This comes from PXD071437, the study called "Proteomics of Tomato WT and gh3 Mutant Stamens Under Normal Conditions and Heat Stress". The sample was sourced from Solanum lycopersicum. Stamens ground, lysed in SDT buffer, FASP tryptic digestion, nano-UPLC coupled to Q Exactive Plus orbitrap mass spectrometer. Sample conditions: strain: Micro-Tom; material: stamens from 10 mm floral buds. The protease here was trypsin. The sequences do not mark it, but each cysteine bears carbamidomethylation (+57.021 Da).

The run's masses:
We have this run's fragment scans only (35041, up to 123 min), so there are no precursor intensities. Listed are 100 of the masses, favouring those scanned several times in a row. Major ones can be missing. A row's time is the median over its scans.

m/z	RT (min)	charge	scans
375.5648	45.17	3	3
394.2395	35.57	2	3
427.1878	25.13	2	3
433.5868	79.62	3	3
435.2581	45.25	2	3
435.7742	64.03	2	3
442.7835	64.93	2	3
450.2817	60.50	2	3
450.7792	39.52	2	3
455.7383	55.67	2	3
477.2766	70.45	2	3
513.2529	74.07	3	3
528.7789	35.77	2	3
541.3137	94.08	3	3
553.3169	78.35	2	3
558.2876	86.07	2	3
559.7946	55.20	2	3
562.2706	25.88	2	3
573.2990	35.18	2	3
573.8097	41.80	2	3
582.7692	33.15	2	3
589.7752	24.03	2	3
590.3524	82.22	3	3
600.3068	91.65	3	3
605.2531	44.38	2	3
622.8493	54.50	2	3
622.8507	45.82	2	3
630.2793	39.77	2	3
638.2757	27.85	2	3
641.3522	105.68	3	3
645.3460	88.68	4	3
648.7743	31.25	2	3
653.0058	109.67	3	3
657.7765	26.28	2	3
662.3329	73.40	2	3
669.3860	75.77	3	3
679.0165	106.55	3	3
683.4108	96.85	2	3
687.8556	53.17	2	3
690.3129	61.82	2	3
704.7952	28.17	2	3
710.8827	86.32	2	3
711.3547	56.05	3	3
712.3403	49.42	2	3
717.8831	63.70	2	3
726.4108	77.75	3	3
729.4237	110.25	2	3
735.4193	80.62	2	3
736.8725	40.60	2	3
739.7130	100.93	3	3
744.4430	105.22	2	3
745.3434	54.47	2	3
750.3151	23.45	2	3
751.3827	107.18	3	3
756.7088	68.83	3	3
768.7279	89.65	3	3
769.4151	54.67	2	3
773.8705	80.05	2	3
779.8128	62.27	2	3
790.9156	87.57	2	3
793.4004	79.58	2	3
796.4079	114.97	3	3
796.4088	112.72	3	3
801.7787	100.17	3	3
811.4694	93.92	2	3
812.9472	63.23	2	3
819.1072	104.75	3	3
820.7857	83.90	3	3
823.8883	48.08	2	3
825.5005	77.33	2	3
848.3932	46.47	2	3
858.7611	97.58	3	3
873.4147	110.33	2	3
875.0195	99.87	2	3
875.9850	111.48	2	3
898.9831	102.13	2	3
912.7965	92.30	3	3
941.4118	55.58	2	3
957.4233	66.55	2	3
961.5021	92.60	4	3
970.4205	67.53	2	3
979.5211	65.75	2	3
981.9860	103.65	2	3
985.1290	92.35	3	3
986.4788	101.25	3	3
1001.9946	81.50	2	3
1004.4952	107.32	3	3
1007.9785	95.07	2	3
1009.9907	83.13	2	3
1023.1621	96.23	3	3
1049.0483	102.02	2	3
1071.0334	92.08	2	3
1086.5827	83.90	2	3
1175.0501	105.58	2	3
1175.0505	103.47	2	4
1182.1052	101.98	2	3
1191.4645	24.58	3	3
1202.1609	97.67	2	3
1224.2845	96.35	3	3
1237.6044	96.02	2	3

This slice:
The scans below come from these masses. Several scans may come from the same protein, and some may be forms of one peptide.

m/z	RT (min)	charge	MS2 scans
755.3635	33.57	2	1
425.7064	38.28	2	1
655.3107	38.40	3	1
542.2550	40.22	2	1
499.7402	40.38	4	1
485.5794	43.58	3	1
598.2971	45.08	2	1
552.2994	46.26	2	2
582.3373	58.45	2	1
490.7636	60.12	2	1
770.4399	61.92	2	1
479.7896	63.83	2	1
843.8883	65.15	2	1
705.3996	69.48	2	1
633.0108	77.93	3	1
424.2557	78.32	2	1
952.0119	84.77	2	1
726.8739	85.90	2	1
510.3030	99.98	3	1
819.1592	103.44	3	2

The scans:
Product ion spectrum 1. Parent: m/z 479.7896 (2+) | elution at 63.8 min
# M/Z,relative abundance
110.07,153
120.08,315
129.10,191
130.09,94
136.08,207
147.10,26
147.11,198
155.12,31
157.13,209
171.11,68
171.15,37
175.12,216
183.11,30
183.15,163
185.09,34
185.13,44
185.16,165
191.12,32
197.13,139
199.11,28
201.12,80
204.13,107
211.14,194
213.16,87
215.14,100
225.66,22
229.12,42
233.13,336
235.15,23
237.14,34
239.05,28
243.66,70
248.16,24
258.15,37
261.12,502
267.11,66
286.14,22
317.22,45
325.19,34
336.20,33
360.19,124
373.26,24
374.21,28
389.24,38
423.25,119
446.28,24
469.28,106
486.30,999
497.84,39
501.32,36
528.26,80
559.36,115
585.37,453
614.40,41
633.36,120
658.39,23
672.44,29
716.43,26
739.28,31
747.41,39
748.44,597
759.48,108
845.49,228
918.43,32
Proposed peptides:
1. LPYVPLTR 0.99
Annotation:
136.08,immonium Y
175.12,y1+
183.15,a2+
197.13,internal-VP
211.14,b2+
215.14,internal-LT
233.13,internal-PY-CO
235.15,y4-NH3++
243.66,y4++
261.12,internal-PY
360.19,internal-PYV
374.21,b3+
423.25,y7++
469.28,y4-NH3+
486.30,y4+
585.37,y5+
748.44,y6+
845.49,y7+

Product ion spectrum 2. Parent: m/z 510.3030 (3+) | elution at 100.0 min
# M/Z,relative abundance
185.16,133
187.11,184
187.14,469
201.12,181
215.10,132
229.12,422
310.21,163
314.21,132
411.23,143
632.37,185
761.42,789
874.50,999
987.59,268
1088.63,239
Proposed peptides:
1. IDVLTLIETDIKR 0.99
Annotation:
187.11,internal-DV-CO
201.12,a2+
215.10,internal-DV
229.12,b2+
314.21,internal-VLT
632.37,y5+
761.42,y6+
874.50,y7+
987.59,y8+
1088.63,y9+

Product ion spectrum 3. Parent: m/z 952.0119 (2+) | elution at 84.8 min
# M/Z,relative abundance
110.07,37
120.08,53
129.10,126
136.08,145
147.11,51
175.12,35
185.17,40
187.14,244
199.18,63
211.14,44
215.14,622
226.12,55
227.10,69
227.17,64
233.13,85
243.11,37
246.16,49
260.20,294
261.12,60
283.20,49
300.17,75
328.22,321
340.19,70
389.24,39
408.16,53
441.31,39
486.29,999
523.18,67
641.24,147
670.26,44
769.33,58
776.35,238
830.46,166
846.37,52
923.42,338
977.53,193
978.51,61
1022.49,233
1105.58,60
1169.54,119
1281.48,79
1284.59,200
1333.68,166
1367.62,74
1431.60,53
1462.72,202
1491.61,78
Proposed peptides:
1. TLLLENNQFSGSIPELK 0.99
Annotation:
120.08,immonium F
129.10,y1-H2O+
147.11,y1+
187.14,a2+
199.18,internal-LL-CO
211.14,internal-IP
215.14,b2+
227.10,internal-PE
227.17,internal-LL
243.11,internal-NQ
260.20,y2+
328.22,b3+
340.19,internal-IPE
389.24,y3+
441.31,b4+
486.29,y4+
830.46,y8+
977.53,y9+
1105.58,y10+
1333.68,y12+
1462.72,y13+
Apparently also in the isolation window: VLPYM[Oxidation]DFVFGNETEAR, 2+, precursor 952.45. Ions: y1+ 175.12, y2+ 246.16, y7+ 776.35, y8+ 923.42, y9+ 1022.49, y11+ 1284.59

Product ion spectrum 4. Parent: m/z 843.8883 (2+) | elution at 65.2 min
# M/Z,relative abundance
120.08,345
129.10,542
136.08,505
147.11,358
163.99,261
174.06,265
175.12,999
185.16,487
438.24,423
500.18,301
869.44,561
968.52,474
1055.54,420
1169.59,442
Proposed peptides:
1. [Acetyl]-MQSENSVEDSLHIR 0.90
Annotation:
174.06,b1+
175.12,y1+
500.18,b4-H2O+
869.44,y7+
968.52,y8+
1055.54,y9+
1169.59,y10+

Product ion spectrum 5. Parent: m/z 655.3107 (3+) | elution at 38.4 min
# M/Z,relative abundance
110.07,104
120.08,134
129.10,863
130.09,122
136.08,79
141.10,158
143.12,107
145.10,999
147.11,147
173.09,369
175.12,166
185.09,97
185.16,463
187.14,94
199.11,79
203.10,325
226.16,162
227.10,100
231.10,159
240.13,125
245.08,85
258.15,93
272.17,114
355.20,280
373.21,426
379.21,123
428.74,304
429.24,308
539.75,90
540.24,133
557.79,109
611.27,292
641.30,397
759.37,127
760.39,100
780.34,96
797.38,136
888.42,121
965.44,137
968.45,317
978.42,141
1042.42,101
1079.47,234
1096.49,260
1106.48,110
Proposed peptides: no confident match

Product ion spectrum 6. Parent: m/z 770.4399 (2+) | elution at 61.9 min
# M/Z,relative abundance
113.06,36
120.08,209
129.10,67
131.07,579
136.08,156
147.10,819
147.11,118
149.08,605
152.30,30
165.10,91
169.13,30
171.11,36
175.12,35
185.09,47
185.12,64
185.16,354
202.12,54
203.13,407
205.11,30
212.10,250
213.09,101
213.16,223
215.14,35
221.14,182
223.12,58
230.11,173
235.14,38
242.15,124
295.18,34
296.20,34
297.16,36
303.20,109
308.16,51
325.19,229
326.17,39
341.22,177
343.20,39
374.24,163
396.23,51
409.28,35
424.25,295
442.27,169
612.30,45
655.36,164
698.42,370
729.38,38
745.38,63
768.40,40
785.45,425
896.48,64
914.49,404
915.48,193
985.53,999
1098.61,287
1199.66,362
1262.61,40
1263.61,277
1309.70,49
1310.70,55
Proposed peptides:
1. VIQTLAESPNLAGVK 0.99
Annotation:
129.10,y1-H2O+
147.11,y1+
185.09,internal-SP
185.16,a2+
202.12,internal-QT-CO
212.10,internal-PN
213.16,b2+
215.14,internal-TL
230.11,internal-QT
242.15,internal-IQ
303.20,y3+
325.19,internal-PNL
341.22,b3+
343.20,internal-IQT
374.24,y4+
396.23,internal-PNLA
424.25,b4-H2O+
442.27,b4+
655.36,y13-H2O++
698.42,y7+
785.45,y8+
896.48,y9-H2O+
914.49,y9+
985.53,y10+
1098.61,y11+
1199.66,y12+
1310.70,y13-NH3+

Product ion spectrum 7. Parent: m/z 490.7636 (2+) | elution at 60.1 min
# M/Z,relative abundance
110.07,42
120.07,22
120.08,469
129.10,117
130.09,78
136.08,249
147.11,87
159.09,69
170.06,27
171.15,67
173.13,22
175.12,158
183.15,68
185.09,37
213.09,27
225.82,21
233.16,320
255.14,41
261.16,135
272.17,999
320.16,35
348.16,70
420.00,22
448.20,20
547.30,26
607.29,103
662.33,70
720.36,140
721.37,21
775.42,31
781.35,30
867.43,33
Proposed peptides:
1. IFIGYDPR 0.99
Annotation:
120.08,immonium F
136.08,immonium Y
175.12,y1+
185.09,internal-DP-CO
213.09,internal-DP
233.16,a2+
255.14,y2-NH3+
261.16,b2+
272.17,y2+
607.29,y5+
720.36,y6+
867.43,y7+

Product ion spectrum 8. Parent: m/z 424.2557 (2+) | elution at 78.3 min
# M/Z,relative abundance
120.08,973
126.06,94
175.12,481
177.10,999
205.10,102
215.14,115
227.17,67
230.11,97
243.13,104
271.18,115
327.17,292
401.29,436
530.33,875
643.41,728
Proposed peptides:
1. GFIELLR 0.95
Annotation:
120.08,immonium F
175.12,y1+
177.10,a2+
205.10,b2+
215.14,internal-IE-CO
227.17,internal-LL
243.13,internal-IE
271.18,y2-NH3+
401.29,y3+
530.33,y4+
643.41,y5+

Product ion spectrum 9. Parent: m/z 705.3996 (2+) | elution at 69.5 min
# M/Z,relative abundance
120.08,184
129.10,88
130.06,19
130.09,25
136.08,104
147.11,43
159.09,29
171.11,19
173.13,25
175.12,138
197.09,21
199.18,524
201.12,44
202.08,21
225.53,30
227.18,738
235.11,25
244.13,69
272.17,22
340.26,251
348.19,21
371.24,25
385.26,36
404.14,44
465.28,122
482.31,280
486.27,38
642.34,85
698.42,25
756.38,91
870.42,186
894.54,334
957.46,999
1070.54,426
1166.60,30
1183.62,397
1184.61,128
Proposed peptides:
1. LILISNNCPPLR 0.99
Annotation:
173.13,internal-IS-CO
175.12,y1+
199.18,a2+
201.12,internal-IS
202.08,internal-SN
227.18,b2+
340.26,b3+
385.26,y3+
465.28,y4-NH3+
482.31,y4+
642.34,y5+
756.38,y6+
870.42,y7+
957.46,y8+
1070.54,y9+
1166.60,y10-NH3+
1183.62,y10+

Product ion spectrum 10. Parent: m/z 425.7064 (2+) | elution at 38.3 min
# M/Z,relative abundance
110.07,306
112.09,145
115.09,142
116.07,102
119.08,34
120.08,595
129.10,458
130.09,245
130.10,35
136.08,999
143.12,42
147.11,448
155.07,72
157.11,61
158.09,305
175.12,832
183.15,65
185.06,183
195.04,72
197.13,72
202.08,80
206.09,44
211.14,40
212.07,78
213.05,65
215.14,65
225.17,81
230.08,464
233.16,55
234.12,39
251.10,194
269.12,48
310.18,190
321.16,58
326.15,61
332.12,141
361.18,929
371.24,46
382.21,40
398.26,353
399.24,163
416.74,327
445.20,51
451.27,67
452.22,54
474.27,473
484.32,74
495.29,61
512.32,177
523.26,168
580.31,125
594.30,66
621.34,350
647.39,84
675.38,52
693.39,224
Proposed peptides:
1. DNFIGER 0.95
Annotation:
112.09,immonium R-NH3
120.08,immonium F
157.11,y1-H2O+
158.09,y1-NH3+
175.12,y1+
202.08,a2+
212.07,b2-H2O+
213.05,b2-NH3+
230.08,b2+
361.18,y3+
474.27,y4+
621.34,y5+

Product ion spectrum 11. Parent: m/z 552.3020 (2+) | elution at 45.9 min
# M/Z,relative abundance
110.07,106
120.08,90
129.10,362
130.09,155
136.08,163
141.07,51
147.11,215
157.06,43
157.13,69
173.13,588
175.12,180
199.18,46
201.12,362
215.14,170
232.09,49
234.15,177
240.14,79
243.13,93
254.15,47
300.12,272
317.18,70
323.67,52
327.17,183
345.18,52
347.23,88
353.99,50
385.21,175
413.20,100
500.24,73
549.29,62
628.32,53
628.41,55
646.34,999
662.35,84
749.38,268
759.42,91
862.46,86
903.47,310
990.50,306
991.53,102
Proposed peptides:
1. LSGSLPSDISK 0.99
Annotation:
129.10,y1-H2O+
130.09,y1-NH3+
147.11,y1+
173.13,a2+
201.12,b2+
232.09,internal-SGS
234.15,y2+
240.14,b3-H2O+
300.12,internal-PSD
317.18,a4+
323.67,y6++
327.17,b4-H2O+
345.18,b4+
347.23,y3+
385.21,internal-SLPS
413.20,internal-LPSD
500.24,internal-PSDIS
549.29,y5+
628.32,y6-H2O+
646.34,y6+
759.42,y7+
903.47,y9+
990.50,y10+

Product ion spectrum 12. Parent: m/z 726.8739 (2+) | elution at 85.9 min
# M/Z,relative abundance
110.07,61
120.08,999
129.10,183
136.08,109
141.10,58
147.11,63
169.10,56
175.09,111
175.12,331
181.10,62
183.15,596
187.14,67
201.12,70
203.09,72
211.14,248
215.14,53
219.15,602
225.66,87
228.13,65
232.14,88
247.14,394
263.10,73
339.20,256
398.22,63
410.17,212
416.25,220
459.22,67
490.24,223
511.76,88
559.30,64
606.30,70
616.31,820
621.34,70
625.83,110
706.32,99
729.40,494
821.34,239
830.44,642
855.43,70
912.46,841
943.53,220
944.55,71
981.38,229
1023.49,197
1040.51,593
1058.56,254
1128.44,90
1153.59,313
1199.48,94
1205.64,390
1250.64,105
Proposed peptides:
1. MAPLQGSFFEIGR 0.90
Annotation:
120.08,immonium F
175.09,a2+
175.12,y1+
203.09,b2+
232.14,y2+
339.20,internal-PLQ
511.76,y9-H2O++
621.34,y5+
625.83,y11++
855.43,y7+
912.46,y8+
1023.49,y9-NH3+
1040.51,y9+
1153.59,y10+
1250.64,y11+
Apparently also in the isolation window: VFFDLTIGGQAAGR, 2+, precursor 726.39. Ions: b2+ 247.14, y7+ 616.31, y8+ 729.40, y9+ 830.44, y10+ 943.53, y11+ 1058.56

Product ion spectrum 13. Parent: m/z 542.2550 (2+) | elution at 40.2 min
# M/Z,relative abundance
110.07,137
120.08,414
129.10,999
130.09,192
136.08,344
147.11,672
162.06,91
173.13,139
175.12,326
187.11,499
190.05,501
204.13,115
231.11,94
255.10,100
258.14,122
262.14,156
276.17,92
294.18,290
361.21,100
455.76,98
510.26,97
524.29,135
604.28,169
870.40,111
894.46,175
Proposed peptides: unassigned

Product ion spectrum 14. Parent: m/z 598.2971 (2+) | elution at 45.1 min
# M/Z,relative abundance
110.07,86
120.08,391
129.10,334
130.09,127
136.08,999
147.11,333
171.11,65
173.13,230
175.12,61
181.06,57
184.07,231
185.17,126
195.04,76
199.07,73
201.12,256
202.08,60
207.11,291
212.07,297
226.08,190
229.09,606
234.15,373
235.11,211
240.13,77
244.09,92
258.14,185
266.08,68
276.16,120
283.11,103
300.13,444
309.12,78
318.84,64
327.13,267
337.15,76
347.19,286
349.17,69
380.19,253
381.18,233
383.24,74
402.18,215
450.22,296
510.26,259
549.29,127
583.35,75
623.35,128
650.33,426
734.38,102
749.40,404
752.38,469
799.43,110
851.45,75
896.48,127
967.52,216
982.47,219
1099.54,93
Proposed peptides:
1. NNAFVTVTDSK 0.90
Annotation:
120.08,immonium F
129.10,y1-H2O+
130.09,y1-NH3+
147.11,y1+
212.07,b2-NH3+
229.09,b2+
234.15,y2+
283.11,b3-NH3+
300.13,b3+
349.17,y3+
450.22,y4+
549.29,y5+
650.33,y6+
749.40,y7+
896.48,y8+
967.52,y9+

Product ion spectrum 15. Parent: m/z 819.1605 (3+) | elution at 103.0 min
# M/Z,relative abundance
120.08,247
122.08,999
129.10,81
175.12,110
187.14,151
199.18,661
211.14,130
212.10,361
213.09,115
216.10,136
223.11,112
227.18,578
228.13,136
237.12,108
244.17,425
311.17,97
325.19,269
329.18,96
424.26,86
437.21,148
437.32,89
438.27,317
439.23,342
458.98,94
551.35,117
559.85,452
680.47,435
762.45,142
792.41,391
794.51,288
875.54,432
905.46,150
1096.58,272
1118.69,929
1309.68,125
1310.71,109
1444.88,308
Proposed peptides: no reliable match

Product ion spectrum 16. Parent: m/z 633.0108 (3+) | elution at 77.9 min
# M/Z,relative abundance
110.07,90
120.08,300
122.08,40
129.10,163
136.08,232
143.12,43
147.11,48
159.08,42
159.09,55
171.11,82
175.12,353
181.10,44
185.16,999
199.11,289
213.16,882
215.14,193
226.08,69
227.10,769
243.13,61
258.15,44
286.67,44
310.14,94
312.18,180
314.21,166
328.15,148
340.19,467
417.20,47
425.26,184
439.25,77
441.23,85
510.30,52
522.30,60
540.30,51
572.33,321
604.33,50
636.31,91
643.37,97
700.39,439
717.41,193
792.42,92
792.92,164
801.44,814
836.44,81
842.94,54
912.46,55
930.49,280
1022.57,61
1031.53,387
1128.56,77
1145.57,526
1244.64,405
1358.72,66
Proposed peptides:
1. VLTPEIVNTETGAFLHR 0.99
Annotation:
110.07,immonium H
120.08,immonium F
159.08,internal-TG
171.11,internal-TP-CO
175.12,y1+
181.10,internal-TP-H2O
185.16,a2+
199.11,internal-TP
213.16,b2+
215.14,internal-LT
227.10,internal-PE
243.13,internal-EI
286.67,y4++
310.14,internal-TPE-H2O
312.18,y2+
314.21,b3+
328.15,internal-TPE
340.19,internal-PEI
425.26,y3+
439.25,internal-PEIV
441.23,internal-LTPE
522.30,b5-H2O+
540.30,b5+
572.33,y4+
643.37,y5+
700.39,y6+
792.42,y14++
792.92,y14++ iso1
801.44,y7+
842.94,y15++
912.46,y8-H2O+
930.49,y8+
1031.53,y9+
1145.57,y10+
1244.64,y11+

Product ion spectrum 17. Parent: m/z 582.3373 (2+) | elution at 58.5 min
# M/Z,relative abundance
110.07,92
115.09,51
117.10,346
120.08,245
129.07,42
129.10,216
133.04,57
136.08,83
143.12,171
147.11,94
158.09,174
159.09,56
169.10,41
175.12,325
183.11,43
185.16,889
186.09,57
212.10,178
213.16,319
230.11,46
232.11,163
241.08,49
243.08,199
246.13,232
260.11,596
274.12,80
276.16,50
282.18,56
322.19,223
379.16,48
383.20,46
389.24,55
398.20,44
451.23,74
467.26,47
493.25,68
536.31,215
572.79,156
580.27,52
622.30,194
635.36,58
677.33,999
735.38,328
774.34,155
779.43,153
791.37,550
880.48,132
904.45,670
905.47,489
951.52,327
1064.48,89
Proposed peptides:
1. IVATGSVFIEK 0.99
Annotation:
120.08,immonium F
129.10,y1-H2O+
147.11,y1+
185.16,a2+
212.10,internal-ATG-H2O
213.16,b2+
230.11,internal-ATG
276.16,y2+
389.24,y3+
467.26,y9-H2O++
536.31,y4+
779.43,y7+
880.48,y8+
951.52,y9+
Apparently also in the isolation window: VCLNPEEFR, 2+, precursor 582.28. Ions: y1+ 175.12, b2+ 260.11, y2+ 322.19, y3+ 451.23, y4+ 580.27, y5+ 677.33, y6+ 791.37, y7+ 904.45, y8+ 1064.48

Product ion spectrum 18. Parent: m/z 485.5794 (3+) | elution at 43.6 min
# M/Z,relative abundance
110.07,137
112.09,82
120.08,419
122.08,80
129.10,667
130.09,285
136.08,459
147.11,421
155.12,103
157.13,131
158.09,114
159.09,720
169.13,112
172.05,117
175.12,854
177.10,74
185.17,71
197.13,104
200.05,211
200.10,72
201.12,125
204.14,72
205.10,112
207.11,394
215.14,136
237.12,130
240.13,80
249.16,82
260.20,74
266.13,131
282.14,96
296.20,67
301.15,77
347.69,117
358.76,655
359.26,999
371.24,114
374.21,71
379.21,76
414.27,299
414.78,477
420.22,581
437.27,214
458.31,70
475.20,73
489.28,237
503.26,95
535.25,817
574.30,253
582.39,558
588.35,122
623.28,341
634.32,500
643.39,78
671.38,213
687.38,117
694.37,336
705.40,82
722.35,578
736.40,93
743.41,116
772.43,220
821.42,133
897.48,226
Proposed peptides:
1. AGHIEDVVVDSSAR 0.99
Annotation:
110.07,immonium H
112.09,immonium R-NH3
158.09,y1-NH3+
175.12,y1+
266.13,b3+
379.21,b4+
420.22,y4+
535.25,y5+
623.28,b6+
634.32,y6+
722.35,b7+
821.42,b8+

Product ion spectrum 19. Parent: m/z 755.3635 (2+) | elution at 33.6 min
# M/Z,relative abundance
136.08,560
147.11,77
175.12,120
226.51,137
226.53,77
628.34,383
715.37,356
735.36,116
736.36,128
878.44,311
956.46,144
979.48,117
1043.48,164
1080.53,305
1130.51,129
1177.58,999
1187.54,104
Proposed peptides:
1. SGSTPTTYSPSPATR 0.99
Annotation:
136.08,immonium Y
175.12,y1+
628.34,y6+
715.37,y7+
878.44,y8+
979.48,y9+
1080.53,y10+
1177.58,y11+

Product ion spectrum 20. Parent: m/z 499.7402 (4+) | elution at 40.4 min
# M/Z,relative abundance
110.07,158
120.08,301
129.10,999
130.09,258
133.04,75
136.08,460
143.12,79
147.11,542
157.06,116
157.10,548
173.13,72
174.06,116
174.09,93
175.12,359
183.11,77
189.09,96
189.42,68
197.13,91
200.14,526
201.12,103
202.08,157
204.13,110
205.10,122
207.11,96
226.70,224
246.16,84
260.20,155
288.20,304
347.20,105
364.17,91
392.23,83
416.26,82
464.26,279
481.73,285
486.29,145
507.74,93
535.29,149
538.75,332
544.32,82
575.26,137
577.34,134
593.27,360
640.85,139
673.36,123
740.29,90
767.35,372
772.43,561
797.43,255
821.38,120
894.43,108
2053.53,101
Proposed peptides:
1. VGVHHFNGNNVDLGTACGK 0.90
Annotation:
110.07,immonium H
120.08,immonium F
129.10,a2+
130.09,y1-NH3+
133.04,immonium C(cam)
147.11,y1+
157.10,b2+
204.13,y2+
364.17,y3+
481.73,b9++
538.75,b10++
575.26,y6-H2O+
593.27,y6+
821.38,y8+

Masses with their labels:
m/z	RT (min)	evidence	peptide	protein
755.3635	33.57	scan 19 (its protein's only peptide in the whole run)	SGSTPTTYSPSPATR	Uncharacterized protein (A0A3Q7HIP1) (rests on one peptide)
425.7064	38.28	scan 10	DNFIGER	4-hydroxy-tetrahydrodipicolinate synthase (A0A3Q7IMG0)
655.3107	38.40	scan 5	no label	-
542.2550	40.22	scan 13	no label	-
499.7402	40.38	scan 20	VGVHHFNGNNVDLGTACGK	Ribosomal protein eL8/eL30/eS12/Gadd45 domain-containing protein (A0A3Q7G719)
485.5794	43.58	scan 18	AGHIEDVVVDSSAR	Glucosamine 6-phosphate N-acetyltransferase (A0A3Q7HZF6)
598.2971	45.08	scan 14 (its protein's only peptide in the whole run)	NNAFVTVTDSK	Uncharacterized protein (A0A3Q7IMA4) (rests on one peptide)
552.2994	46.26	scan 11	LSGSLPSDISK	Receptor kinase (A0A3Q7FVM6)
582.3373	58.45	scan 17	IVATGSVFIEK	Glucosamine 6-phosphate N-acetyltransferase (A0A3Q7HZF6)
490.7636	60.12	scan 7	IFIGYDPR	Protein CDI (A0A3Q7GXG0)
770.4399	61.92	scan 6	VIQTLAESPNLAGVK	4-hydroxy-tetrahydrodipicolinate synthase (A0A3Q7IMG0)
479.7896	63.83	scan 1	LPYVPLTR	4-hydroxy-tetrahydrodipicolinate synthase (A0A3Q7IMG0)
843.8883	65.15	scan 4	[Acetyl]-MQSENSVEDSLHIR	Glucosamine 6-phosphate N-acetyltransferase (A0A3Q7HZF6)
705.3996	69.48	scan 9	LILISNNCPPLR	Ribosomal protein eL8/eL30/eS12/Gadd45 domain-containing protein (A0A3Q7G719)
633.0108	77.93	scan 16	VLTPEIVNTETGAFLHR	Protein CDI (A0A3Q7GXG0)
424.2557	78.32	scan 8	GFIELLR	Glucosamine 6-phosphate N-acetyltransferase (A0A3Q7HZF6)
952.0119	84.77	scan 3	TLLLENNQFSGSIPELK	Receptor kinase (A0A3Q7FVM6)
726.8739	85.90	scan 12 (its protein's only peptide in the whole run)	MAPLQGSFFEIGR	Uncharacterized protein (A0A3Q7GV57) (rests on one peptide)
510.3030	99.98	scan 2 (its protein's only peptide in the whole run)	IDVLTLIETDIKR	UspA domain-containing protein (A0A3Q7JYU7) (rests on one peptide)
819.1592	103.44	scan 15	no label	-

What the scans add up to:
- Scans 1, 6 and 10: 3 peptides of 4-hydroxy-tetrahydrodipicolinate synthase (A0A3Q7IMG0). These scans cover residues 200-214, 312-319 and 335-341 of its 357 residues.
- Scans 3 and 11: 2 peptides of Receptor kinase (LOC101268851, A0A3Q7FVM6). These scans cover residues 114-124 and 178-194 of its 661 residues.
- Scans 4, 8, 17 and 18: 4 peptides of Glucosamine 6-phosphate N-acetyltransferase (LOC101255822, A0A3Q7HZF6). These scans cover residues 2-15, 25-31, 71-81 and 90-103 of its 156 residues.
- Scans 7 and 16: 2 peptides of Protein CDI (LOC101245769, A0A3Q7GXG0). These scans cover residues 14-21 and 155-171 of its 245 residues.
- Scans 9 and 20: 2 peptides of Ribosomal protein eL8/eL30/eS12/Gadd45 domain-containing protein (A0A3Q7G719). These scans cover residues 33-44 and 57-75 of its 100 residues.